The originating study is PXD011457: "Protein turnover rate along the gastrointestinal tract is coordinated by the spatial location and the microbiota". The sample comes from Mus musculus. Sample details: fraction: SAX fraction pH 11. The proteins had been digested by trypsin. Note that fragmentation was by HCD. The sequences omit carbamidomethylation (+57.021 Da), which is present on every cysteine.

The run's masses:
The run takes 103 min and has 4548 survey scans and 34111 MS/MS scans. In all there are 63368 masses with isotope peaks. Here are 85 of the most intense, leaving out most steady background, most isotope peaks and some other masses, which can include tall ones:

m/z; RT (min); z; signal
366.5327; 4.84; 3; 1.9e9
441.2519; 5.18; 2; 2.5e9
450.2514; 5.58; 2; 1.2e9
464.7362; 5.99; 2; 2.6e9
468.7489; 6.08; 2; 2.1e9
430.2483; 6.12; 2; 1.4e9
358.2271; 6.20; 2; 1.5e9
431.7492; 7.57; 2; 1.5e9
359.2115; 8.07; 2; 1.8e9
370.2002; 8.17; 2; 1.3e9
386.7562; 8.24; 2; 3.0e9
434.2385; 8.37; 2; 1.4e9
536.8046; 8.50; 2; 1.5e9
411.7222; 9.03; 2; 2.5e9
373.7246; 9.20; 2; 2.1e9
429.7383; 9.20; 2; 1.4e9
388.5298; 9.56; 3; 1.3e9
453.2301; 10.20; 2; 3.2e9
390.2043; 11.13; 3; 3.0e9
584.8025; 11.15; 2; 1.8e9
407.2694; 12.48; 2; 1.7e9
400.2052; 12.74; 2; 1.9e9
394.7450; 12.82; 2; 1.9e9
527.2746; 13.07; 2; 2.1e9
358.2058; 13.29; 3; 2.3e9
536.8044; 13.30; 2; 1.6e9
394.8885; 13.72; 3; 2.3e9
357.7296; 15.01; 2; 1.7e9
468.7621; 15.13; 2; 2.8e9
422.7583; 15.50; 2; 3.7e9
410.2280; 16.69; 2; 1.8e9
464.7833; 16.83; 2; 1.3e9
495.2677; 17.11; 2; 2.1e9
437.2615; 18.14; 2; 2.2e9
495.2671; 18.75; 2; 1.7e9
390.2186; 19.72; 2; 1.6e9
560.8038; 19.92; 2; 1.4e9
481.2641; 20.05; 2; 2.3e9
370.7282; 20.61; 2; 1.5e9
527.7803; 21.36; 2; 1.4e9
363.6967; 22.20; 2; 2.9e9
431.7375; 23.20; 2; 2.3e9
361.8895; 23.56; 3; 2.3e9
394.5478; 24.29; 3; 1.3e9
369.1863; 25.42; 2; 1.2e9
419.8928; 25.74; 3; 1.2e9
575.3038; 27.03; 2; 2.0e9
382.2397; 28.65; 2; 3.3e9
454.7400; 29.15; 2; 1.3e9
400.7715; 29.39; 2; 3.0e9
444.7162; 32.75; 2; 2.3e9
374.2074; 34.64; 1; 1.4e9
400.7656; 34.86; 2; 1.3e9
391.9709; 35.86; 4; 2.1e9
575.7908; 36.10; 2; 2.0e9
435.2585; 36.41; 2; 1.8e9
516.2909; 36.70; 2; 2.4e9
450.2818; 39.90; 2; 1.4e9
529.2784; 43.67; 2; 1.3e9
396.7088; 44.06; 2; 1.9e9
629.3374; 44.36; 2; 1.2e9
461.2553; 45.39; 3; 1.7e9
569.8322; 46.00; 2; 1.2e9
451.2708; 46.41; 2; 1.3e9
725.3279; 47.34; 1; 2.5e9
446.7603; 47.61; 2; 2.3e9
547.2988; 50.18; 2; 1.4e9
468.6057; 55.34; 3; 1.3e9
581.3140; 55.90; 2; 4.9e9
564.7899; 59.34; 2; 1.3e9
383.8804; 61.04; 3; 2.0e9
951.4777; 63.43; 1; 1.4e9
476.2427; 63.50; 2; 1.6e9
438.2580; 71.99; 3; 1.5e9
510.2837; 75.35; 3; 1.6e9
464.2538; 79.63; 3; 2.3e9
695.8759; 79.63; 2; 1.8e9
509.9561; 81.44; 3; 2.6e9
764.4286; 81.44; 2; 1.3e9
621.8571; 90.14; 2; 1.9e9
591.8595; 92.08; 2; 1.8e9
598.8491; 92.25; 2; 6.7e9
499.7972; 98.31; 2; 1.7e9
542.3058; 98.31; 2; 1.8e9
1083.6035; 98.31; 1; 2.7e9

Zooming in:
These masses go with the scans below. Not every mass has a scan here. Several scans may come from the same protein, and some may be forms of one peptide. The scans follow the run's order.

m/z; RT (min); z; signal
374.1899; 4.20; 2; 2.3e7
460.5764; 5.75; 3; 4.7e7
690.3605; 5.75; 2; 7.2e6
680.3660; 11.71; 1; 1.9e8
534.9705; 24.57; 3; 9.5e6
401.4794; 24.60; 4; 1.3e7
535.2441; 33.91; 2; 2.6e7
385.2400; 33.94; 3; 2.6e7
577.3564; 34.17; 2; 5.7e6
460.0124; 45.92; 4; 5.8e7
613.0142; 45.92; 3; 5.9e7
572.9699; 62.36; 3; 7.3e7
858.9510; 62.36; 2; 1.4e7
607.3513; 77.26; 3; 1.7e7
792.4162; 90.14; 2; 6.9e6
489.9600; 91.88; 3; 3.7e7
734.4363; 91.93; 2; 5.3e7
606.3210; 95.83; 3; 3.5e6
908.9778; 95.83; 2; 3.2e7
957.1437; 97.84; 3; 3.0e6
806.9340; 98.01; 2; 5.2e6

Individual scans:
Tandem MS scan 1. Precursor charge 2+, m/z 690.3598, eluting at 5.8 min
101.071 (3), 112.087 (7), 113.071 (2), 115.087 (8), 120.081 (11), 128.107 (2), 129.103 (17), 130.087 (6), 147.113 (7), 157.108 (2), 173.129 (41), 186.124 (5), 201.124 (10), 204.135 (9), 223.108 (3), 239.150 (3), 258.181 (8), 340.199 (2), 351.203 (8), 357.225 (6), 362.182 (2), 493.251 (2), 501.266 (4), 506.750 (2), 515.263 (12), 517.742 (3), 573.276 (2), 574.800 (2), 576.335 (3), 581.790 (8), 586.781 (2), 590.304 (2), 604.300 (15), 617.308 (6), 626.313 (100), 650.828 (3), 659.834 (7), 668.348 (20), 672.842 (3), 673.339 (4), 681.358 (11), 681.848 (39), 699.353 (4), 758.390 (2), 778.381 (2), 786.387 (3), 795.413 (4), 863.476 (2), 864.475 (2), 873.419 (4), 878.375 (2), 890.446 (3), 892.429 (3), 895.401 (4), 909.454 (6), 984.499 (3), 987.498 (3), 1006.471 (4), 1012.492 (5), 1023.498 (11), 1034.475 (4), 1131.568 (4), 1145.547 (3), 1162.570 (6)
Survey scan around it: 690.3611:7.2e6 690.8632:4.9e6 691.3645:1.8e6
Peptide matches:
1. TVRNNNSSRFGK (confidence 99%)
Fragment assignments:
101.071 3 unknown
112.087 7 Imm-R-NH3
113.071 2 unknown
115.087 8 unknown
120.081 11 Imm-F
128.107 2 unknown
129.103 17 y1-H2O
130.087 6 y1-NH3
147.113 7 y1
157.108 2 unknown
173.129 41 a2
186.124 5 y2-H2O
201.124 10 b2
204.135 9 y2
223.108 3 unknown
239.150 3 unknown
258.181 8 unknown
340.199 2 b3-NH3
351.203 8 y3
357.225 6 b3
362.182 2 unknown
493.251 2 unknown
501.266 4 unknown
506.750 2 b9-NH3++
515.263 12 b9++
517.742 3 unknown
573.276 2 unknown
574.800 2 unknown
576.335 3 unknown
581.790 8 y10-NH3++
586.781 2 unknown
590.304 2 y10++
604.300 15 unknown
617.308 6 b11++
626.313 100 unknown
650.828 3 unknown
659.834 7 unknown
668.348 20 unknown
672.842 3 unknown
673.339 4 unknown
681.358 11 unknown
681.848 39 precursor-NH3++
699.353 4 b6
758.390 2 a7
778.381 2 y7-NH3
786.387 3 b7
795.413 4 y7
863.476 2 unknown
864.475 2 unknown
873.419 4 b8
878.375 2 unknown
890.446 3 unknown
892.429 3 y8-NH3
895.401 4 unknown
909.454 6 y8
984.499 3 unknown
987.498 3 unknown
1006.471 4 y9-NH3
1012.492 5 b9-NH3
1023.498 11 y9
1034.475 4 unknown
1131.568 4 unknown
1145.547 3 unknown
1162.570 6 y10-NH3

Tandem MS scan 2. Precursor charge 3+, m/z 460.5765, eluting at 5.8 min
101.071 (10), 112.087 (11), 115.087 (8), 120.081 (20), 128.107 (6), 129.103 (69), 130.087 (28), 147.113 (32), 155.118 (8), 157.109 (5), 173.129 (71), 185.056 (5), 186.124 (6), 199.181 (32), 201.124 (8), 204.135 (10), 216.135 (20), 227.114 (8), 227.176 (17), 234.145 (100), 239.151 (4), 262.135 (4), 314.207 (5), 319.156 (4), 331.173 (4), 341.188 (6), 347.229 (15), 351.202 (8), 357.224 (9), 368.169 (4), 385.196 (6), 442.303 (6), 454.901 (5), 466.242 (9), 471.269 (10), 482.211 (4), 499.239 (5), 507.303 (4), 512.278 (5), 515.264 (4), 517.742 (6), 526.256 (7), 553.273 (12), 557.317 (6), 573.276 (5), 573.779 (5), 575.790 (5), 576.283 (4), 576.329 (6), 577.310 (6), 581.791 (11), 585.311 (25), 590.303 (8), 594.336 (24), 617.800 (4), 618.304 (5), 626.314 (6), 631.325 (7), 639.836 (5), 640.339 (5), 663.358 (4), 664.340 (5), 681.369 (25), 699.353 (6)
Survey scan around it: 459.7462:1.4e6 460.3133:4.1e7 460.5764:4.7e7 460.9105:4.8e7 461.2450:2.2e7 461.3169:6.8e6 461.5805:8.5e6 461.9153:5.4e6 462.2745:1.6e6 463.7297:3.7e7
The same neutral mass as scan 1, in a different charge state and at about the same time. The peaks in common include that scan's b2, b3, b6, b9++, y1, y2, y3 and y10++.
Peptide matches:
1. TVRNNNSSRFGK (confidence 99%)
Fragment assignments:
101.071 10 unknown
112.087 11 Imm-R-NH3
115.087 8 unknown
120.081 20 Imm-F
128.107 6 unknown
129.103 69 y1-H2O
130.087 28 y1-NH3
147.113 32 y1
155.118 8 unknown
157.109 5 unknown
173.129 71 a2
185.056 5 unknown
186.124 6 y2-H2O
199.181 32 unknown
201.124 8 b2
204.135 10 y2
216.135 20 unknown
227.114 8 unknown
227.176 17 unknown
234.145 100 unknown
239.151 4 unknown
262.135 4 unknown
314.207 5 unknown
319.156 4 unknown
331.173 4 internal-SSR
341.188 6 y6++
347.229 15 unknown
351.202 8 y3
357.224 9 b3
368.169 4 unknown
385.196 6 internal-RNN
442.303 6 unknown
454.901 5 precursor-NH3+++
466.242 9 unknown
471.269 10 b4
482.211 4 unknown
499.239 5 internal-RNNN
507.303 4 y4
512.278 5 unknown
515.264 4 b9++
517.742 6 unknown
526.256 7 unknown
553.273 12 unknown
557.317 6 a5
573.276 5 unknown
573.779 5 unknown
575.790 5 unknown
576.283 4 unknown
576.329 6 y5-H2O
577.310 6 y5-NH3
581.791 11 y10-NH3++
585.311 25 b5
590.303 8 y10++
594.336 24 y5
617.800 4 unknown
618.304 5 unknown
626.314 6 unknown
631.325 7 y11-NH3++
639.836 5 y11++
640.339 5 y11++ 13C
663.358 4 y6-H2O
664.340 5 y6-NH3
681.369 25 y6
699.353 6 b6

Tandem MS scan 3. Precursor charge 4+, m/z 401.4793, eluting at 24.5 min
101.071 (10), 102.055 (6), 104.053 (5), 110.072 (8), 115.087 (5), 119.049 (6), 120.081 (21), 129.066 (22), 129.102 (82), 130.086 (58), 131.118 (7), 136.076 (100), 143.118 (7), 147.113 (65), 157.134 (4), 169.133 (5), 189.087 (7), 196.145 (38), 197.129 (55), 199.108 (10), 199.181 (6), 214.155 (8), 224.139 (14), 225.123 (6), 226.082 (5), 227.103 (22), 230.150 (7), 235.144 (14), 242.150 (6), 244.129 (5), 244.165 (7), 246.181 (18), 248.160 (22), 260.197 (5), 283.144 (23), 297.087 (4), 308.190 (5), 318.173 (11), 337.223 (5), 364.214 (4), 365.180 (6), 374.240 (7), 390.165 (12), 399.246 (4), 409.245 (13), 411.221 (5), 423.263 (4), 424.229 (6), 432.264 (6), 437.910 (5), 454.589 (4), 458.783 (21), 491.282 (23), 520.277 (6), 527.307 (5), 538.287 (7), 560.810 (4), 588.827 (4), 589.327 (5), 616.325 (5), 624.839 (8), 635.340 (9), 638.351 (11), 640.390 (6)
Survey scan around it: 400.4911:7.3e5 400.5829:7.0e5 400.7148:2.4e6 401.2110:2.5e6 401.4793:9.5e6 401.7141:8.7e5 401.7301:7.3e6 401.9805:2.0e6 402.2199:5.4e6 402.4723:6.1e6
Peptide matches:
1. QILQNRKSPEYVK (confidence 99%)
Fragment assignments:
101.071 10 a1
102.055 6 Imm-E
104.053 5 unknown
110.072 8 unknown
115.087 5 unknown
119.049 6 unknown
120.081 21 unknown
129.066 22 unknown
129.102 82 y1-H2O
130.086 58 y1-NH3
131.118 7 unknown
136.076 100 Imm-Y
143.118 7 unknown
147.113 65 y1
157.134 4 unknown
169.133 5 unknown
189.087 7 unknown
196.145 38 unknown
197.129 55 unknown
199.108 10 internal-PE-CO
199.181 6 unknown
214.155 8 a2
224.139 14 b2-H2O
225.123 6 b2-NH3
226.082 5 unknown
227.103 22 internal-PE
230.150 7 unknown
235.144 14 unknown
242.150 6 b2
244.129 5 unknown
244.165 7 unknown
246.181 18 y2
248.160 22 unknown
260.197 5 unknown
283.144 23 unknown
297.087 4 unknown
308.190 5 unknown
318.173 11 y5++
337.223 5 b3-H2O
364.214 4 unknown
365.180 6 unknown
374.240 7 unknown
390.165 12 internal-PEY
399.246 4 internal-NRK
409.245 13 y3
411.221 5 unknown
423.263 4 unknown
424.229 6 unknown
432.264 6 b7-H2O++
437.910 5 unknown
454.589 4 y11+++
458.783 21 unknown
491.282 23 unknown
520.277 6 y4-H2O
527.307 5 internal-QNRK
538.287 7 y4
560.810 4 y9++
588.827 4 b10-H2O++
589.327 5 b10-H2O++ 13C
616.325 5 y10-NH3++
624.839 8 y10++
635.340 9 y5
638.351 11 unknown
640.390 6 unknown

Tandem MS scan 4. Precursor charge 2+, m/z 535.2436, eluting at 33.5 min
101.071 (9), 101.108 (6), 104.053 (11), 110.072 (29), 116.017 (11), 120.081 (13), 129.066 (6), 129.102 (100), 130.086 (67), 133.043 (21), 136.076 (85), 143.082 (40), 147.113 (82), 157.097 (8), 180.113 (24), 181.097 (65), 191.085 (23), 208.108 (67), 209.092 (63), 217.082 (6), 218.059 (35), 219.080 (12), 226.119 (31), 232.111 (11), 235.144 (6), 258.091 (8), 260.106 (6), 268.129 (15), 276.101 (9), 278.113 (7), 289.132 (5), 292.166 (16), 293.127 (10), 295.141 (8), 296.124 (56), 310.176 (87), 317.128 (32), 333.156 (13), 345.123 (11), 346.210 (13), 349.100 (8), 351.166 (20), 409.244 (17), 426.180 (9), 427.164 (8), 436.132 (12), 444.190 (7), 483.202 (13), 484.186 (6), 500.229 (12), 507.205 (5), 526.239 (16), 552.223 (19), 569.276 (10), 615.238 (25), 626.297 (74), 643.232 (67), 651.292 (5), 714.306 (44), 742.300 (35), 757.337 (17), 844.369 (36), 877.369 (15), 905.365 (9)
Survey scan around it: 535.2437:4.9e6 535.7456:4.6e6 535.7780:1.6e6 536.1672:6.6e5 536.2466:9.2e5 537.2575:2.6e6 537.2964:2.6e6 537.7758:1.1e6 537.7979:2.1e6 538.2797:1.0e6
Peptide matches:
1. QPSMGCVYK (confidence 99%)
Fragment assignments:
101.071 9 a1
101.108 6 Imm-K
104.053 11 Imm-M
110.072 29 unknown
116.017 11 unknown
120.081 13 unknown
129.066 6 unknown
129.102 100 y1-H2O
130.086 67 y1-NH3
133.043 21 Imm-C(cam)
136.076 85 Imm-Y
143.082 40 unknown
147.113 82 y1
157.097 8 unknown
180.113 24 unknown
181.097 65 unknown
191.085 23 internal-SM-CO
208.108 67 b2-H2O
209.092 63 b2-NH3
217.082 6 unknown
218.059 35 internal-GC
219.080 12 internal-SM
226.119 31 b2
232.111 11 internal-CV-CO
235.144 6 unknown
258.091 8 internal-SMG-H2O
260.106 6 internal-CV
268.129 15 unknown
276.101 9 internal-SMG
278.113 7 unknown
289.132 5 unknown
292.166 16 y2-H2O
293.127 10 unknown
295.141 8 b3-H2O
296.124 56 b3-NH3
310.176 87 y2
317.128 32 internal-GCV
333.156 13 unknown
345.123 11 unknown
346.210 13 unknown
349.100 8 internal-MGC
351.166 20 unknown
409.244 17 y3
426.180 9 b4-H2O
427.164 8 b4-NH3
436.132 12 internal-SMGC
444.190 7 b4
483.202 13 b5-H2O
484.186 6 b5-NH3
500.229 12 unknown
507.205 5 unknown
526.239 16 precursor-H2O++
552.223 19 unknown
569.276 10 y4
615.238 25 unknown
626.297 74 y5
643.232 67 b6-H2O
651.292 5 unknown
714.306 44 unknown
742.300 35 b7-H2O
757.337 17 y6
844.369 36 y7
877.369 15 unknown
905.365 9 b8-H2O

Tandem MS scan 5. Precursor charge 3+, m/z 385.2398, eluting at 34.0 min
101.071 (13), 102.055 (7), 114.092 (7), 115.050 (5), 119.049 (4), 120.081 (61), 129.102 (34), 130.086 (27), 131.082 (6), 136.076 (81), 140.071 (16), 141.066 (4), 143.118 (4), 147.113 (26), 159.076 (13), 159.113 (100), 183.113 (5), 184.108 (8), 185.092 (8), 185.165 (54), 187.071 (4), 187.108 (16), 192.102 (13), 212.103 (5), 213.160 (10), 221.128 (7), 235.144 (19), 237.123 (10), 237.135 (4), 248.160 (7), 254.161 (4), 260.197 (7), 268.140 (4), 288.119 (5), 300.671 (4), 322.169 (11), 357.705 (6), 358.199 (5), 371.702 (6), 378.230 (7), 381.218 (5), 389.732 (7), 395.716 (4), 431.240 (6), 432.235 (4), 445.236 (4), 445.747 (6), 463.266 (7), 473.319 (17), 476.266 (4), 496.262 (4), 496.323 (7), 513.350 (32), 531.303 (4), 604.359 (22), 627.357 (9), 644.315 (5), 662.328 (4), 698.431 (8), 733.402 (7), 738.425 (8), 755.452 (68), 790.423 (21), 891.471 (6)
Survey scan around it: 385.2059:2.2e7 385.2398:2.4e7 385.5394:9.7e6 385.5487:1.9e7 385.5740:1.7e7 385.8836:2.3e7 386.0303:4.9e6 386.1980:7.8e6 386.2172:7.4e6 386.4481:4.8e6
Peptide matches:
1. LVSVGGQPRIK (confidence 99%)
Fragment assignments:
101.071 13 Imm-Q
102.055 7 unknown
114.092 7 unknown
115.050 5 unknown
119.049 4 unknown
120.081 61 unknown
129.102 34 y1-H2O
130.086 27 y1-NH3
131.082 6 unknown
136.076 81 unknown
140.071 16 unknown
141.066 4 unknown
143.118 4 unknown
147.113 26 y1
159.076 13 unknown
159.113 100 unknown
183.113 5 unknown
184.108 8 unknown
185.092 8 unknown
185.165 54 a2
187.071 4 unknown
187.108 16 unknown
192.102 13 unknown
212.103 5 unknown
213.160 10 b2
221.128 7 unknown
235.144 19 unknown
237.123 10 unknown
237.135 4 unknown
248.160 7 unknown
254.161 4 unknown
260.197 7 y2
268.140 4 unknown
288.119 5 unknown
300.671 4 unknown
322.169 11 unknown
357.705 6 unknown
358.199 5 unknown
371.702 6 unknown
378.230 7 y7++
381.218 5 unknown
389.732 7 unknown
395.716 4 unknown
431.240 6 unknown
432.235 4 unknown
445.236 4 unknown
445.747 6 unknown
463.266 7 unknown
473.319 17 unknown
476.266 4 unknown
496.262 4 unknown
496.323 7 y4-NH3
513.350 32 y4
531.303 4 unknown
604.359 22 unknown
627.357 9 unknown
644.315 5 unknown
662.328 4 unknown
698.431 8 y6
733.402 7 unknown
738.425 8 unknown
755.452 68 y7
790.423 21 unknown
891.471 6 unknown
Likely interfering peptide: VYTGEMGRLK [z=3] - y4 473.319, y5 604.359, y6 733.402, y7 790.423, y8 891.471

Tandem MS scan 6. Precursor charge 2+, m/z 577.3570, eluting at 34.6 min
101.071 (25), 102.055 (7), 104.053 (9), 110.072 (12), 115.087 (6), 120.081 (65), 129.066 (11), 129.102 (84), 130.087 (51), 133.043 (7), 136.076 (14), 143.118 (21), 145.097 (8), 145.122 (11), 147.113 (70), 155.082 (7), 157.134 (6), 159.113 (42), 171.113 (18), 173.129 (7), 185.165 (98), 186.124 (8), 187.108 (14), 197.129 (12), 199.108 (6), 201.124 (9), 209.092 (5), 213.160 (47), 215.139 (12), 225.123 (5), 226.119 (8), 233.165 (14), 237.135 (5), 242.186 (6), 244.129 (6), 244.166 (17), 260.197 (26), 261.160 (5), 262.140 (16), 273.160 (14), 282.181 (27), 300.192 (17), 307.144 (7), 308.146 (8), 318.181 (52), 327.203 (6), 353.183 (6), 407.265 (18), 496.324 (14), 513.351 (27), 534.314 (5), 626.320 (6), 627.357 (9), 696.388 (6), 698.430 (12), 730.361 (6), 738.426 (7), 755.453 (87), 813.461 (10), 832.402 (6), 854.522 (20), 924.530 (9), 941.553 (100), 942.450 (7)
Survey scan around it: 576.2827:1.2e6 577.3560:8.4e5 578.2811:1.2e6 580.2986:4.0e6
The same neutral mass as scan 5, at another charge. Recurring here: scan 5's b2, y1, y2, y4, y6 and y7.
Peptide matches:
1. LVSVGGQPRIK (confidence 99%)
Fragment assignments:
101.071 25 Imm-Q
102.055 7 unknown
104.053 9 unknown
110.072 12 unknown
115.087 6 unknown
120.081 65 unknown
129.066 11 unknown
129.102 84 y1-H2O
130.087 51 y1-NH3
133.043 7 unknown
136.076 14 unknown
143.118 21 unknown
145.097 8 unknown
145.122 11 unknown
147.113 70 y1
155.082 7 unknown
157.134 6 unknown
159.113 42 internal-VS-CO
171.113 18 unknown
173.129 7 unknown
185.165 98 a2
186.124 8 unknown
187.108 14 internal-VS
197.129 12 unknown
199.108 6 unknown
201.124 9 unknown
209.092 5 unknown
213.160 47 b2
215.139 12 unknown
225.123 5 unknown
226.119 8 internal-QP
233.165 14 unknown
237.135 5 unknown
242.186 6 y2-H2O
244.129 6 internal-SVG
244.166 17 unknown
260.197 26 y2
261.160 5 unknown
262.140 16 unknown
273.160 14 unknown
282.181 27 b3-H2O
300.192 17 b3
307.144 7 unknown
308.146 8 unknown
318.181 52 unknown
327.203 6 unknown
353.183 6 unknown
407.265 18 unknown
496.324 14 y4-NH3
513.351 27 y4
534.314 5 unknown
626.320 6 unknown
627.357 9 unknown
696.388 6 unknown
698.430 12 y6
730.361 6 unknown
738.426 7 unknown
755.453 87 y7
813.461 10 unknown
832.402 6 unknown
854.522 20 y8
924.530 9 y9-NH3
941.553 100 y9
942.450 7 unknown

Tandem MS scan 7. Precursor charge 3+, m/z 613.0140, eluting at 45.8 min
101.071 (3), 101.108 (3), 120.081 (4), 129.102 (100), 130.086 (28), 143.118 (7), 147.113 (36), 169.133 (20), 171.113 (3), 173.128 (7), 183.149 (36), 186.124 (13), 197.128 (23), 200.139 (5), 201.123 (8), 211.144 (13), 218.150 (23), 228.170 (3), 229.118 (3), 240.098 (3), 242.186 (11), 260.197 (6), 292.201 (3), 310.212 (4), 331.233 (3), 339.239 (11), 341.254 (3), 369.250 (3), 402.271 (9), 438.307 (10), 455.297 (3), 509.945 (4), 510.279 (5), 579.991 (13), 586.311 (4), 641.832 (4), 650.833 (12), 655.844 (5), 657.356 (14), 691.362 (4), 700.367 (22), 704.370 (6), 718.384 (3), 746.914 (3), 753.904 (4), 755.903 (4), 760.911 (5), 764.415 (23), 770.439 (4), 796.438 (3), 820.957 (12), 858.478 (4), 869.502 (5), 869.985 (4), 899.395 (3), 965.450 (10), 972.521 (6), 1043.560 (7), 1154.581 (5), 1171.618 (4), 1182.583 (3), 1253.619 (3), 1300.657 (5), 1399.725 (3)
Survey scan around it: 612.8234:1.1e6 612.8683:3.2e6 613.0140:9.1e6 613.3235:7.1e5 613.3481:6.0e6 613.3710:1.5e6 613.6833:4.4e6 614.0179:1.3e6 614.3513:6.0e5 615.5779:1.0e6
Peptide matches:
1. VPLKVEQANNARDALAK (confidence 99%)
Fragment assignments:
101.071 3 Imm-Q
101.108 3 Imm-K
120.081 4 unknown
129.102 100 y1-H2O
130.086 28 y1-NH3
143.118 7 unknown
147.113 36 y1
169.133 20 a2
171.113 3 unknown
173.128 7 unknown
183.149 36 unknown
186.124 13 unknown
197.128 23 b2
200.139 5 y2-H2O
201.123 8 y2-NH3
211.144 13 b4-NH3++
218.150 23 y2
228.170 3 internal-KV
229.118 3 internal-VE
240.098 3 unknown
242.186 11 internal-LK
260.197 6 unknown
292.201 3 b3-H2O
310.212 4 b3
331.233 3 y3
339.239 11 internal-PLK
341.254 3 internal-LKV
369.250 3 unknown
402.271 9 y4
438.307 10 b4
455.297 3 unknown
509.945 4 y14+++
510.279 5 y14+++ 13C
579.991 13 y16+++
586.311 4 y11++
641.832 4 y12-H2O++
650.833 12 y12++
655.844 5 unknown
657.356 14 unknown
691.362 4 y13-H2O++
700.367 22 y13++
704.370 6 unknown
718.384 3 b13++
746.914 3 unknown
753.904 4 b14++
755.903 4 y14-NH3++
760.911 5 unknown
764.415 23 y14++
770.439 4 unknown
796.438 3 unknown
820.957 12 y15++
858.478 4 y8
869.502 5 unknown
869.985 4 unknown
899.395 3 unknown
965.450 10 unknown
972.521 6 y9
1043.560 7 y10
1154.581 5 y11-NH3
1171.618 4 y11
1182.583 3 unknown
1253.619 3 unknown
1300.657 5 y12
1399.725 3 y13

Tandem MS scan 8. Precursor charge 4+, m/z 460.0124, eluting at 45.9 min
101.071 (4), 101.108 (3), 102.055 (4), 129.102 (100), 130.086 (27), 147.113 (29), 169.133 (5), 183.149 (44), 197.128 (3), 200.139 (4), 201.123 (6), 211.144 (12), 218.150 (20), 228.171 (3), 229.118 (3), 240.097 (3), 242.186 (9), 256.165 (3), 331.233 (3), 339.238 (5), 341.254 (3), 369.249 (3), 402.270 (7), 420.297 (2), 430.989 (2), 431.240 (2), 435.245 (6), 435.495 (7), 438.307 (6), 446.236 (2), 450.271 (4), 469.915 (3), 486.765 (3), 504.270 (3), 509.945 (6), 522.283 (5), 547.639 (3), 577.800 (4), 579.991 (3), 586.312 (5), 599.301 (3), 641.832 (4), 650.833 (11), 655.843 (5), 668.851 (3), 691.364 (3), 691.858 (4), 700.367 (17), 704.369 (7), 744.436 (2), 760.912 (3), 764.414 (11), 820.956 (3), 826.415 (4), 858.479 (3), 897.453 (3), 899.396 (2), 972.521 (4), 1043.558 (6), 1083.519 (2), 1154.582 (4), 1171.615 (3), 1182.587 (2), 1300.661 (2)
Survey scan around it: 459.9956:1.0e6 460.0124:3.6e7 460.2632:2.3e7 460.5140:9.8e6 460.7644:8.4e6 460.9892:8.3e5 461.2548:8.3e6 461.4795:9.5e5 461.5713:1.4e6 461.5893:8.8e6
Same neutral mass as scan 7, at another charge and at about the same time. The peaks in common include that scan's y11++, y12, y12++, y13++, y14++, y14+++, y15++ and y16+++.
Peptide matches:
1. VPLKVEQANNARDALAK (confidence 99%)
Fragment assignments:
101.071 4 Imm-Q
101.108 3 Imm-K
102.055 4 Imm-E
129.102 100 y1-H2O
130.086 27 y1-NH3
147.113 29 y1
169.133 5 a2
183.149 44 unknown
197.128 3 b2
200.139 4 y2-H2O
201.123 6 y2-NH3
211.144 12 b4-NH3++
218.150 20 y2
228.171 3 internal-KV
229.118 3 internal-VE
240.097 3 unknown
242.186 9 internal-LK
256.165 3 internal-ALA
331.233 3 y3
339.238 5 internal-PLK
341.254 3 internal-LKV
369.249 3 unknown
402.270 7 y4
420.297 2 b4-H2O
430.989 2 unknown
431.240 2 unknown
435.245 6 y16++++
435.495 7 y16++++ 13C
438.307 6 b4
446.236 2 unknown
450.271 4 unknown
469.915 3 unknown
486.765 3 y9++
504.270 3 unknown
509.945 6 y14+++
522.283 5 y10++
547.639 3 y15+++
577.800 4 y11-NH3++
579.991 3 y16+++
586.312 5 y11++
599.301 3 unknown
641.832 4 y12-H2O++
650.833 11 y12++
655.843 5 unknown
668.851 3 unknown
691.364 3 y13-H2O++
691.858 4 y13-NH3++
700.367 17 y13++
704.369 7 unknown
744.436 2 y7
760.912 3 unknown
764.414 11 y14++
820.956 3 y15++
826.415 4 unknown
858.479 3 y8
897.453 3 unknown
899.396 2 unknown
972.521 4 y9
1043.558 6 y10
1083.519 2 unknown
1154.582 4 y11-NH3
1171.615 3 y11
1182.587 2 unknown
1300.661 2 y12

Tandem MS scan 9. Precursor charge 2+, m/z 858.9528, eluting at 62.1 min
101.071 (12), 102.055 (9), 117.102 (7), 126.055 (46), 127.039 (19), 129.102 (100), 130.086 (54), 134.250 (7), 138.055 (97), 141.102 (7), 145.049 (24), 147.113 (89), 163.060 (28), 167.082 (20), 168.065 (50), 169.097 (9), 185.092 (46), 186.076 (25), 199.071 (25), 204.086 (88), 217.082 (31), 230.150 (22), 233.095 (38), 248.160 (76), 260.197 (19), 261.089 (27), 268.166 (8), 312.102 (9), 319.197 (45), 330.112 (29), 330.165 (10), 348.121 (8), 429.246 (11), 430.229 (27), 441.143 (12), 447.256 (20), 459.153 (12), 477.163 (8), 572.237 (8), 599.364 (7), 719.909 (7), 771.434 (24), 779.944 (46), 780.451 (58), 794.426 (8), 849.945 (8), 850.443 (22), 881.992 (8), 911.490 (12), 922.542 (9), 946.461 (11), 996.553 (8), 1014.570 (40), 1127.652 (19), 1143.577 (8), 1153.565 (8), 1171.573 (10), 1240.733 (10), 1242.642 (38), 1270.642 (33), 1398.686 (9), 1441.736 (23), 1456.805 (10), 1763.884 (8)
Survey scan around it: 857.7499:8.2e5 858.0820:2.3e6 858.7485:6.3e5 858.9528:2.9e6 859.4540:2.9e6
Peptide matches:
1. EMSEILSRGPAVQATK (confidence 99%)
Fragment assignments:
101.071 12 Imm-Q
102.055 9 a1
117.102 7 unknown
126.055 46 unknown
127.039 19 unknown
129.102 100 y1-H2O
130.086 54 y1-NH3
134.250 7 unknown
138.055 97 unknown
141.102 7 internal-PA-CO
145.049 24 unknown
147.113 89 y1
163.060 28 unknown
167.082 20 unknown
168.065 50 unknown
169.097 9 internal-PA
185.092 46 unknown
186.076 25 unknown
199.071 25 internal-SE-H2O
204.086 88 unknown
217.082 31 internal-SE
230.150 22 y2-H2O
233.095 38 a2
248.160 76 y2
260.197 19 unknown
261.089 27 b2
268.166 8 internal-PAV
312.102 9 unknown
319.197 45 y3
330.112 29 b3-H2O
330.165 10 internal-SEI
348.121 8 b3
429.246 11 y4-H2O
430.229 27 y4-NH3
441.143 12 unknown
447.256 20 y4
459.153 12 b4-H2O
477.163 8 b4
572.237 8 b5-H2O
599.364 7 unknown
719.909 7 unknown
771.434 24 y8
779.944 46 unknown
780.451 58 unknown
794.426 8 y15++
849.945 8 precursor-H2O++
850.443 22 precursor-NH3++
881.992 8 unknown
911.490 12 unknown
922.542 9 unknown
946.461 11 b8
996.553 8 y10-H2O
1014.570 40 y10
1127.652 19 y11
1143.577 8 a11
1153.565 8 b11-H2O
1171.573 10 b11
1240.733 10 y12
1242.642 38 a12
1270.642 33 b12
1398.686 9 unknown
1441.736 23 unknown
1456.805 10 y14
1763.884 8 unknown

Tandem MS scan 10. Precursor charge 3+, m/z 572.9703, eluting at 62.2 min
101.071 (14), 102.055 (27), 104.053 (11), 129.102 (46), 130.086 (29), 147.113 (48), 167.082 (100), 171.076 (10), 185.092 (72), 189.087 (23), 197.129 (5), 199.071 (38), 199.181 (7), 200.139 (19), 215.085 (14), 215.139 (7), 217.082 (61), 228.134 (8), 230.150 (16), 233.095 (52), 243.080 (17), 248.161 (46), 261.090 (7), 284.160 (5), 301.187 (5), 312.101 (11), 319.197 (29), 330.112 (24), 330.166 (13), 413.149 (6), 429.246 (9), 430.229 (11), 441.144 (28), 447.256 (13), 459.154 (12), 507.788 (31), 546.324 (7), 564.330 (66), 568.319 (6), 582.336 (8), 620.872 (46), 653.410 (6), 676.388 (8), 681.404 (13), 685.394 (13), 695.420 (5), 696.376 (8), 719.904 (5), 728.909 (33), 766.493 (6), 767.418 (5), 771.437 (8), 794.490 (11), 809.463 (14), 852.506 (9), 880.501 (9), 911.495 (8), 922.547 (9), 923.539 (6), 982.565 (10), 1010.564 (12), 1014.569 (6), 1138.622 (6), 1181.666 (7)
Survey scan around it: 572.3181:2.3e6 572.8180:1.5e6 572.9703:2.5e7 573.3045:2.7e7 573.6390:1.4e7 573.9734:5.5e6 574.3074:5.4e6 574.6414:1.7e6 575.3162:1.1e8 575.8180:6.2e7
Same neutral mass as scan 9, at another charge and at about the same time. Recurring here: scan 9's b2, y1, y2, y3, y4, y8 and y10.
Peptide matches:
1. EMSEILSRGPAVQATK (confidence 99%)
Fragment assignments:
101.071 14 Imm-Q
102.055 27 a1
104.053 11 Imm-M
129.102 46 y1-H2O
130.086 29 y1-NH3
147.113 48 y1
167.082 100 unknown
171.076 10 unknown
185.092 72 unknown
189.087 23 internal-SE-CO
197.129 5 unknown
199.071 38 internal-SE-H2O
199.181 7 unknown
200.139 19 internal-VQ-CO
215.085 14 unknown
215.139 7 unknown
217.082 61 internal-SE
228.134 8 internal-VQ
230.150 16 y2-H2O
233.095 52 a2
243.080 17 b2-H2O
248.161 46 y2
261.090 7 b2
284.160 5 unknown
301.187 5 y3-H2O
312.101 11 unknown
319.197 29 y3
330.112 24 b3-H2O
330.166 13 internal-SEI
413.149 6 unknown
429.246 9 y4-H2O
430.229 11 y4-NH3
441.144 28 unknown
447.256 13 y4
459.154 12 b4-H2O
507.788 31 y10++
546.324 7 y5
564.330 66 y11++
568.319 6 unknown
582.336 8 unknown
620.872 46 y12++
653.410 6 unknown
676.388 8 y13-H2O++
681.404 13 unknown
685.394 13 y13++
695.420 5 unknown
696.376 8 unknown
719.904 5 y14-H2O++
728.909 33 y14++
766.493 6 unknown
767.418 5 unknown
771.437 8 y8
794.490 11 unknown
809.463 14 unknown
852.506 9 unknown
880.501 9 unknown
911.495 8 unknown
922.547 9 unknown
923.539 6 unknown
982.565 10 unknown
1010.564 12 unknown
1014.569 6 y10
1138.622 6 unknown
1181.666 7 unknown

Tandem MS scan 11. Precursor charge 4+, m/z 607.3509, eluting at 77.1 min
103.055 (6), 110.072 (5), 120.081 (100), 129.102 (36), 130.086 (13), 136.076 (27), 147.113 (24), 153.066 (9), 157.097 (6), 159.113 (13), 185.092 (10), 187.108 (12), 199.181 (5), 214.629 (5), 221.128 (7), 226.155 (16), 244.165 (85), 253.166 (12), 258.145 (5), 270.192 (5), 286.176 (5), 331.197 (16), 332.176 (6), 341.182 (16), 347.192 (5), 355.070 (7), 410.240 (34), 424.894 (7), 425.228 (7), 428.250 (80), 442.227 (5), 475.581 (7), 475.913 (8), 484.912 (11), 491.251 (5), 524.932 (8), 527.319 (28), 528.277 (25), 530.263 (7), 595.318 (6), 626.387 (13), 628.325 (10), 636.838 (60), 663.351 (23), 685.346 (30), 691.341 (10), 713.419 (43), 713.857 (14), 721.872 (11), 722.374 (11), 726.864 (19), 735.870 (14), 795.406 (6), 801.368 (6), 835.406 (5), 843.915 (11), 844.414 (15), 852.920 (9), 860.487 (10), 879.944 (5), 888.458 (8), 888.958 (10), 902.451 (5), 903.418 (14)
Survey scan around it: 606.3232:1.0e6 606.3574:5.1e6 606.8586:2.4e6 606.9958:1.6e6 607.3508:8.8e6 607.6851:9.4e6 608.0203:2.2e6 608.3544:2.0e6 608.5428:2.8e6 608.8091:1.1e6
Peptide matches: no confident match

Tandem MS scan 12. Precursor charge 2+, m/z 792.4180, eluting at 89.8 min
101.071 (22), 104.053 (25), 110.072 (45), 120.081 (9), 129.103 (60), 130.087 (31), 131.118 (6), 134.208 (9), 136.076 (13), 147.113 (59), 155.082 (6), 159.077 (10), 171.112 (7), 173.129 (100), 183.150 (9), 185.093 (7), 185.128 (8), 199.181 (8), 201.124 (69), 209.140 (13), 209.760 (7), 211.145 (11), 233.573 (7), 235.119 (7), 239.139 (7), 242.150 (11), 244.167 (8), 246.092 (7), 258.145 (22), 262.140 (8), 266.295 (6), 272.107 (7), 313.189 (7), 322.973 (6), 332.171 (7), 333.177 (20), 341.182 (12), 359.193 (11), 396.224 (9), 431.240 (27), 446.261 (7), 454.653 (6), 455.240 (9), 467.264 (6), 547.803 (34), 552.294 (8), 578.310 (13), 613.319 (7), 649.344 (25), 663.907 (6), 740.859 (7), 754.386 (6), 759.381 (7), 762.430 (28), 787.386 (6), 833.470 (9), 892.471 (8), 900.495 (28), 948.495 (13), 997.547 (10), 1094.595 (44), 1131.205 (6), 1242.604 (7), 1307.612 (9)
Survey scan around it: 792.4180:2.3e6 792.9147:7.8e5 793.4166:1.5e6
Peptide matches:
1. SLGTMPPHVFAIADK (confidence 99%)
Fragment assignments:
101.071 22 unknown
104.053 25 Imm-M
110.072 45 Imm-H
120.081 9 Imm-F
129.103 60 y1-H2O
130.087 31 y1-NH3
131.118 6 unknown
134.208 9 unknown
136.076 13 unknown
147.113 59 y1
155.082 6 unknown
159.077 10 internal-GT
171.112 7 internal-LG
173.129 100 a2
183.150 9 unknown
185.093 7 unknown
185.128 8 internal-AI
199.181 8 unknown
201.124 69 b2
209.140 13 unknown
209.760 7 unknown
211.145 11 unknown
233.573 7 unknown
235.119 7 internal-PH
239.139 7 unknown
242.150 11 unknown
244.167 8 unknown
246.092 7 unknown
258.145 22 b3
262.140 8 y2
266.295 6 unknown
272.107 7 unknown
313.189 7 unknown
322.973 6 unknown
332.171 7 internal-PPH
333.177 20 y3
341.182 12 b4-H2O
359.193 11 b4
396.224 9 unknown
431.240 27 internal-PPHV
446.261 7 y4
454.653 6 unknown
455.240 9 internal-HVFA
467.264 6 unknown
547.803 34 y10++
552.294 8 internal-PHVFA
578.310 13 internal-PPHVF
613.319 7 y11++
649.344 25 internal-PPHVFA
663.907 6 unknown
740.859 7 unknown
754.386 6 unknown
759.381 7 unknown
762.430 28 unknown
787.386 6 unknown
833.470 9 unknown
892.471 8 unknown
900.495 28 y8
948.495 13 unknown
997.547 10 y9
1094.595 44 y10
1131.205 6 unknown
1242.604 7 unknown
1307.612 9 unknown

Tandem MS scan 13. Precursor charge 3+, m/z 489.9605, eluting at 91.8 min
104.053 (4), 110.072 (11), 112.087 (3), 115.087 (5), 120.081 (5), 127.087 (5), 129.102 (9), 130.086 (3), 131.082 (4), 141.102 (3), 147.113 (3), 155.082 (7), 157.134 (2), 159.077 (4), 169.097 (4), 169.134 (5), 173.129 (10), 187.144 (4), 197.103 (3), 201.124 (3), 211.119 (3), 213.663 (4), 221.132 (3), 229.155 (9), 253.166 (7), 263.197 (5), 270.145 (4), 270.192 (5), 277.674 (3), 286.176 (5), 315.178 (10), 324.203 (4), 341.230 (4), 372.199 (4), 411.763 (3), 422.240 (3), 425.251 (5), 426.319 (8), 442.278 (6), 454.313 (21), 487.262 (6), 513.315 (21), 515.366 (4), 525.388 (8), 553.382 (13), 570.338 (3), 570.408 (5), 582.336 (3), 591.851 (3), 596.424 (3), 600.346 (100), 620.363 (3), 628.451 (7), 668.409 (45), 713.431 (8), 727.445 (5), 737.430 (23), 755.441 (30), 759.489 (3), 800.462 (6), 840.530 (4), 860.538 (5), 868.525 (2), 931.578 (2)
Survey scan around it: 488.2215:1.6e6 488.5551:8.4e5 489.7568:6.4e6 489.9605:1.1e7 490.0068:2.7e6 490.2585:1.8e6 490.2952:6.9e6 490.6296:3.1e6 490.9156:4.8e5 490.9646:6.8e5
Peptide matches:
1. LRALVDSLSARGPL (confidence 99%)
Fragment assignments:
104.053 4 unknown
110.072 11 unknown
112.087 3 Imm-R-NH3
115.087 5 unknown
120.081 5 unknown
127.087 5 b2-NH3++
129.102 9 unknown
130.086 3 unknown
131.082 4 internal-SA-CO
141.102 3 unknown
147.113 3 unknown
155.082 7 internal-GP
157.134 2 unknown
159.077 4 internal-SA
169.097 4 unknown
169.134 5 unknown
173.129 10 internal-SL-CO
187.144 4 unknown
197.103 3 unknown
201.124 3 internal-SL
211.119 3 unknown
213.663 4 unknown
221.132 3 unknown
229.155 9 y2
253.166 7 b2-NH3
263.197 5 unknown
270.145 4 unknown
270.192 5 b2
277.674 3 unknown
286.176 5 y3
315.178 10 internal-SAR
324.203 4 b3-NH3
341.230 4 b3
372.199 4 internal-SARG
411.763 3 unknown
422.240 3 unknown
425.251 5 y4-NH3
426.319 8 a4
442.278 6 y4
454.313 21 b4
487.262 6 unknown
513.315 21 y5
515.366 4 unknown
525.388 8 a5
553.382 13 b5
570.338 3 unknown
570.408 5 unknown
582.336 3 y6-H2O
591.851 3 b11++
596.424 3 unknown
600.346 100 y6
620.363 3 b12++
628.451 7 unknown
668.409 45 b6
713.431 8 y7
727.445 5 a7
737.430 23 b7-H2O
755.441 30 b7
759.489 3 unknown
800.462 6 y8
840.530 4 a8
860.538 5 unknown
868.525 2 b8
931.578 2 unknown

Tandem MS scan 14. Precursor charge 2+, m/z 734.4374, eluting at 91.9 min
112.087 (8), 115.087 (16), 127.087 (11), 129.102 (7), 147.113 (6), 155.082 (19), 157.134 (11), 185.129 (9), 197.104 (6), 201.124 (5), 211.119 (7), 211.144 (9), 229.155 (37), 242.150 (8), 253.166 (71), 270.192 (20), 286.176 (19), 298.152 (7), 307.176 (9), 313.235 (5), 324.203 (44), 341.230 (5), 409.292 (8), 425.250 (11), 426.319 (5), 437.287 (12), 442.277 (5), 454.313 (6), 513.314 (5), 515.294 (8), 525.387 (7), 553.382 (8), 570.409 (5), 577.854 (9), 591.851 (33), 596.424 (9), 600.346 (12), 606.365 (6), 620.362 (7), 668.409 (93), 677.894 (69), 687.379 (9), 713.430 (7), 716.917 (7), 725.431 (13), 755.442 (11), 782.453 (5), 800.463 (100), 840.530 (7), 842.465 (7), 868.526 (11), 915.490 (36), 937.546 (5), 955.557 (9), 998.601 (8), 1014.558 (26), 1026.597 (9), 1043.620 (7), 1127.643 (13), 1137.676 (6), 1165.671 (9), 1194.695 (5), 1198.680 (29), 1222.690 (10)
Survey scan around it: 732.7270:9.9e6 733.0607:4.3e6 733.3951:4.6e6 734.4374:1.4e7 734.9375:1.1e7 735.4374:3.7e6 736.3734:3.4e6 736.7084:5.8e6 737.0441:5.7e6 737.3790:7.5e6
Same neutral mass as scan 13, in a different charge state and at about the same time. Recurring here: scan 13's b12++, y2, y3, y4, y5, y6, y7 and y8.
Peptide matches:
1. LRALVDSLSARGPL (confidence 99%)
Fragment assignments:
112.087 8 Imm-R-NH3
115.087 16 unknown
127.087 11 internal-GP-CO
129.102 7 unknown
147.113 6 unknown
155.082 19 internal-GP
157.134 11 internal-AL-CO
185.129 9 internal-AL
197.104 6 unknown
201.124 5 internal-SL
211.119 7 unknown
211.144 9 y2-H2O
229.155 37 y2
242.150 8 unknown
253.166 71 b2-NH3
270.192 20 b2
286.176 19 y3
298.152 7 unknown
307.176 9 unknown
313.235 5 a3
324.203 44 b3-NH3
341.230 5 b3
409.292 8 unknown
425.250 11 y4-NH3
426.319 5 a4
437.287 12 b4-NH3
442.277 5 y4
454.313 6 b4
513.314 5 y5
515.294 8 unknown
525.387 7 a5
553.382 8 b5
570.409 5 unknown
577.854 9 unknown
591.851 33 b11++
596.424 9 unknown
600.346 12 y6
606.365 6 unknown
620.362 7 b12++
668.409 93 b6
677.894 69 y13++
687.379 9 unknown
713.430 7 y7
716.917 7 unknown
725.431 13 precursor-H2O++
755.442 11 b7
782.453 5 y8-H2O
800.463 100 y8
840.530 7 a8
842.465 7 unknown
868.526 11 b8
915.490 36 y9
937.546 5 b9-H2O
955.557 9 b9
998.601 8 a10
1014.558 26 y10
1026.597 9 b10
1043.620 7 unknown
1127.643 13 y11
1137.676 6 unknown
1165.671 9 b11-NH3
1194.695 5 unknown
1198.680 29 y12
1222.690 10 b12-NH3

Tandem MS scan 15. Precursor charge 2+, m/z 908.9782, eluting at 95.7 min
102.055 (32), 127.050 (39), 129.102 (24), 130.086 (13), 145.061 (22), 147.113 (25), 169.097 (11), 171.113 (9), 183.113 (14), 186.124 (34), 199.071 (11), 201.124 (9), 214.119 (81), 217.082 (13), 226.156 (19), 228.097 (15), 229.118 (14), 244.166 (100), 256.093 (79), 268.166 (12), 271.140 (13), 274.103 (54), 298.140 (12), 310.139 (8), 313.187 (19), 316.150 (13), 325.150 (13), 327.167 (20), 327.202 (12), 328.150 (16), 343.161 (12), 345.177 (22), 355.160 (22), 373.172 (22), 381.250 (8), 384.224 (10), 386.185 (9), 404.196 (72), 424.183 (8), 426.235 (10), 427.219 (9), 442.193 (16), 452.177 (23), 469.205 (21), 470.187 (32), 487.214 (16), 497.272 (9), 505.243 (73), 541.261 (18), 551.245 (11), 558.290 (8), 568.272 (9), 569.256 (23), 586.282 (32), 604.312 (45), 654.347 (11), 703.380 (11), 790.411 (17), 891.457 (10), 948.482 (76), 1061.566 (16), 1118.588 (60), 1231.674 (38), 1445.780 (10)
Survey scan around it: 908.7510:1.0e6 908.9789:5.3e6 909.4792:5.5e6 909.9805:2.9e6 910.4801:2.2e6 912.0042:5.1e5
Peptide matches:
1. GSEVNVIGIGTSVVTCPK (confidence 99%)
Fragment assignments:
102.055 32 Imm-E
127.050 39 b2-H2O
129.102 24 y1-H2O
130.086 13 y1-NH3
145.061 22 b2
147.113 25 y1
169.097 11 unknown
171.113 9 internal-IG
183.113 14 internal-VT-H2O
186.124 34 internal-VN-CO
199.071 11 internal-SE-H2O
201.124 9 internal-VT
214.119 81 internal-VN
217.082 13 internal-SE
226.156 19 y2-H2O
228.097 15 unknown
229.118 14 internal-EV
244.166 100 y2
256.093 79 b3-H2O
268.166 12 unknown
271.140 13 unknown
274.103 54 b3
298.140 12 internal-SEV-H2O
310.139 8 unknown
313.187 19 internal-VNV
316.150 13 internal-SEV
325.150 13 internal-EVN-H2O
327.167 20 unknown
327.202 12 internal-NVI
328.150 16 unknown
343.161 12 internal-EVN
345.177 22 a4
355.160 22 b4-H2O
373.172 22 b4
381.250 8 unknown
384.224 10 internal-NVIG
386.185 9 y3-H2O
404.196 72 y3
424.183 8 unknown
426.235 10 unknown
427.219 9 unknown
442.193 16 unknown
452.177 23 unknown
469.205 21 b5-H2O
470.187 32 b5-NH3
487.214 16 b5
497.272 9 unknown
505.243 73 y4
541.261 18 unknown
551.245 11 unknown
558.290 8 a6
568.272 9 b6-H2O
569.256 23 b6-NH3
586.282 32 b6
604.312 45 y5
654.347 11 unknown
703.380 11 y6
790.411 17 y7
891.457 10 y8
948.482 76 y9
1061.566 16 y10
1118.588 60 y11
1231.674 38 y12
1445.780 10 unknown

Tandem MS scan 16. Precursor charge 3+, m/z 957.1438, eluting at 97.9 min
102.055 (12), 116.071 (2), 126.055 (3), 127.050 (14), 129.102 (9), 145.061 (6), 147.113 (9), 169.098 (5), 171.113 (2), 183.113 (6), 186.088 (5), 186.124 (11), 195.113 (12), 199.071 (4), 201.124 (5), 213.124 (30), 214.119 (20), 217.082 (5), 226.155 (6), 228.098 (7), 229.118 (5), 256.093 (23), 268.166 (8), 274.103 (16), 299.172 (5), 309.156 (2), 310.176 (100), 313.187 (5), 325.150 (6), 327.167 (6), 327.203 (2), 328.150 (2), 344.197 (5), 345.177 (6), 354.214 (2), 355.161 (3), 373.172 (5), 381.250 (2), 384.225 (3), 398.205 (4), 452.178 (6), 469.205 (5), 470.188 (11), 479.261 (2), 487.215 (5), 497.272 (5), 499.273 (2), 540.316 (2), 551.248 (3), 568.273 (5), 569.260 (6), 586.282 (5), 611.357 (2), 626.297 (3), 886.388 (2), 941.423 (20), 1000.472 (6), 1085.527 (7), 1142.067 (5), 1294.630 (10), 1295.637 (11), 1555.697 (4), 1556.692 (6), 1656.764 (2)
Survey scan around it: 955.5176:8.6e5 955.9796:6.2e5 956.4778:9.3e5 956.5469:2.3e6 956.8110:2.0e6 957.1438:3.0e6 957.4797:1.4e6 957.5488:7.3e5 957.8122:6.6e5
Peptide matches:
1. GSEVNVIGIGTSVVTCPKQPSMGCVYK via the M+2 peak (confidence 55%)
2. GSEVNVIGIGTSVVTCPKQ[Deamidated]PSMGCVYK via the M+1 peak (confidence 30%)
Either deamidation, or the instrument picked a heavier isotope.
Fragment assignments, taking the likeliest candidate:
102.055 12 Imm-E
116.071 2 unknown
126.055 3 unknown
127.050 14 b2-H2O
129.102 9 y1-H2O
145.061 6 b2
147.113 9 y1
169.098 5 unknown
171.113 2 internal-IG
183.113 6 internal-VT-H2O
186.088 5 unknown
186.124 11 internal-VN-CO
195.113 12 unknown
199.071 4 internal-SE-H2O
201.124 5 internal-VT
213.124 30 unknown
214.119 20 internal-VN
217.082 5 internal-SE
226.155 6 internal-PK
228.098 7 unknown
229.118 5 internal-EV
256.093 23 b3-H2O
268.166 8 unknown
274.103 16 b3
299.172 5 unknown
309.156 2 unknown
310.176 100 y2
313.187 5 internal-VNV
325.150 6 unknown
327.167 6 unknown
327.203 2 internal-NVI
328.150 2 unknown
344.197 5 unknown
345.177 6 a4
354.214 2 internal-PKQ
355.161 3 b4-H2O
373.172 5 b4
381.250 2 unknown
384.225 3 internal-NVIG
398.205 4 unknown
452.178 6 unknown
469.205 5 b5-H2O
470.188 11 b5-NH3
479.261 2 unknown
487.215 5 b5
497.272 5 unknown
499.273 2 unknown
540.316 2 unknown
551.248 3 unknown
568.273 5 b6-H2O
569.260 6 b6-NH3
586.282 5 b6
611.357 2 unknown
626.297 3 y5
886.388 2 unknown
941.423 20 y8
1000.472 6 unknown
1085.527 7 unknown
1142.067 5 unknown
1294.630 10 y11
1295.637 11 y11 13C
1555.697 4 y13
1556.692 6 y13 13C
1656.764 2 unknown

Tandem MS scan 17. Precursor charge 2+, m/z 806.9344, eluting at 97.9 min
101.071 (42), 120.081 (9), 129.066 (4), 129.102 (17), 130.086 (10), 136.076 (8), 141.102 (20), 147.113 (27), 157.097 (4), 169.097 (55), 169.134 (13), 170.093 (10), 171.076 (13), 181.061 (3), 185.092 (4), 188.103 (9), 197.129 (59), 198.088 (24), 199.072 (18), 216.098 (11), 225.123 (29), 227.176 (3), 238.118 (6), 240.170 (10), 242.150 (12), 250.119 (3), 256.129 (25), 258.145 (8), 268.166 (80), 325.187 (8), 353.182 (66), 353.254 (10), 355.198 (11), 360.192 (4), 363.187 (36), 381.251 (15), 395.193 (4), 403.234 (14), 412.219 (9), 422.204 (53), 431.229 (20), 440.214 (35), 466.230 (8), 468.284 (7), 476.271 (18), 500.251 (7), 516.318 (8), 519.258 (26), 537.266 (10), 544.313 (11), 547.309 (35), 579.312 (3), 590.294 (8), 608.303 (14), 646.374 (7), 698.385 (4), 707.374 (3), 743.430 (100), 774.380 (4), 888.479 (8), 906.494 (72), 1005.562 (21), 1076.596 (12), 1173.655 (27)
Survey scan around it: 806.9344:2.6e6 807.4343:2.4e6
Peptide matches:
1. [Gln->pyro-Glu]-QLQSPAVYPVALSEK (confidence 99%)
Fragment assignments:
101.071 42 Imm-Q
120.081 9 unknown
129.066 4 unknown
129.102 17 y1-H2O
130.086 10 y1-NH3
136.076 8 Imm-Y
141.102 20 internal-PA-CO
147.113 27 y1
157.097 4 internal-SP-CO
169.097 55 internal-PA
169.134 13 unknown
170.093 10 unknown
171.076 13 unknown
181.061 3 unknown
185.092 4 internal-SP
188.103 9 internal-QS-CO
197.129 59 a2
198.088 24 internal-QS-H2O
199.072 18 unknown
216.098 11 internal-QS
225.123 29 b2
227.176 3 unknown
238.118 6 internal-SPA-H2O
240.170 10 unknown
242.150 12 internal-LQ
250.119 3 unknown
256.129 25 internal-SPA
258.145 8 y2-H2O
268.166 80 internal-PAV
325.187 8 a3
353.182 66 b3
353.254 10 unknown
355.198 11 internal-SPAV
360.192 4 internal-VYP
363.187 36 y3
381.251 15 internal-PVAL
395.193 4 unknown
403.234 14 unknown
412.219 9 a4
422.204 53 b4-H2O
431.229 20 internal-PAVY
440.214 35 b4
466.230 8 unknown
468.284 7 internal-PVALS
476.271 18 y4
500.251 7 unknown
516.318 8 unknown
519.258 26 b5-H2O
537.266 10 b5
544.313 11 unknown
547.309 35 y5
579.312 3 unknown
590.294 8 b6-H2O
608.303 14 b6
646.374 7 y6
698.385 4 unknown
707.374 3 b7
743.430 100 y7
774.380 4 unknown
888.479 8 y8-H2O
906.494 72 y8
1005.562 21 y9
1076.596 12 y10
1173.655 27 y11

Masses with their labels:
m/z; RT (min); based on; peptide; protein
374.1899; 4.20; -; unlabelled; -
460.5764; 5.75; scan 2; TVRNNNSSRFGK; Myo6 (or a close relative)
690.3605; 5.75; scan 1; TVRNNNSSRFGK; Myo6 (or a close relative)
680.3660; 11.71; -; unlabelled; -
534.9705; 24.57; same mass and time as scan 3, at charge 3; QILQNRKSPEYVK; Myo6
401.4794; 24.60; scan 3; QILQNRKSPEYVK; Myo6
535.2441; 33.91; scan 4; QPSMGCVYK; Naprt
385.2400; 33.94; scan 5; LVSVGGQPRIK; Naprt
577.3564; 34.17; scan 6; LVSVGGQPRIK; Naprt
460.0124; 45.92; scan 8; VPLKVEQANNARDALAK; Myo6
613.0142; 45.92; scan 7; VPLKVEQANNARDALAK; Myo6
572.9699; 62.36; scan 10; EMSEILSRGPAVQATK; a variant or close relative of Myo6
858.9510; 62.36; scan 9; EMSEILSRGPAVQATK; a variant or close relative of Myo6
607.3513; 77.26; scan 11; unlabelled; -
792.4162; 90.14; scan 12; SLGTMPPHVFAIADK; Myo6
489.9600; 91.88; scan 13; LRALVDSLSARGPL; Naprt
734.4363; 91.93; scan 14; LRALVDSLSARGPL; Naprt
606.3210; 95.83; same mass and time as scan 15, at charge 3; GSEVNVIGIGTSVVTCPK; Naprt
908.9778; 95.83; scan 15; GSEVNVIGIGTSVVTCPK; Naprt
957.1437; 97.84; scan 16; GSEVNVIGIGTSVVTCPKQPSMGCVYK via the M+2 peak (uncertain); Naprt
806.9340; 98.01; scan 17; [Gln->pyro-Glu]-QLQSPAVYPVALSEK; Naprt

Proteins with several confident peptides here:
- Scans 1, 2, 3, 7, 8, 9, 10 and 12: 5 peptides of Unconventional myosin-VI (Myo6, Q64331) or of its close relatives.
- Scans 4, 5, 6, 13, 14, 15, 16 and 17: 6 peptides of Nicotinate phosphoribosyltransferase (Naprt, Q8CC86). These scans cover residues 370-407 and 510-538 of its 538 residues.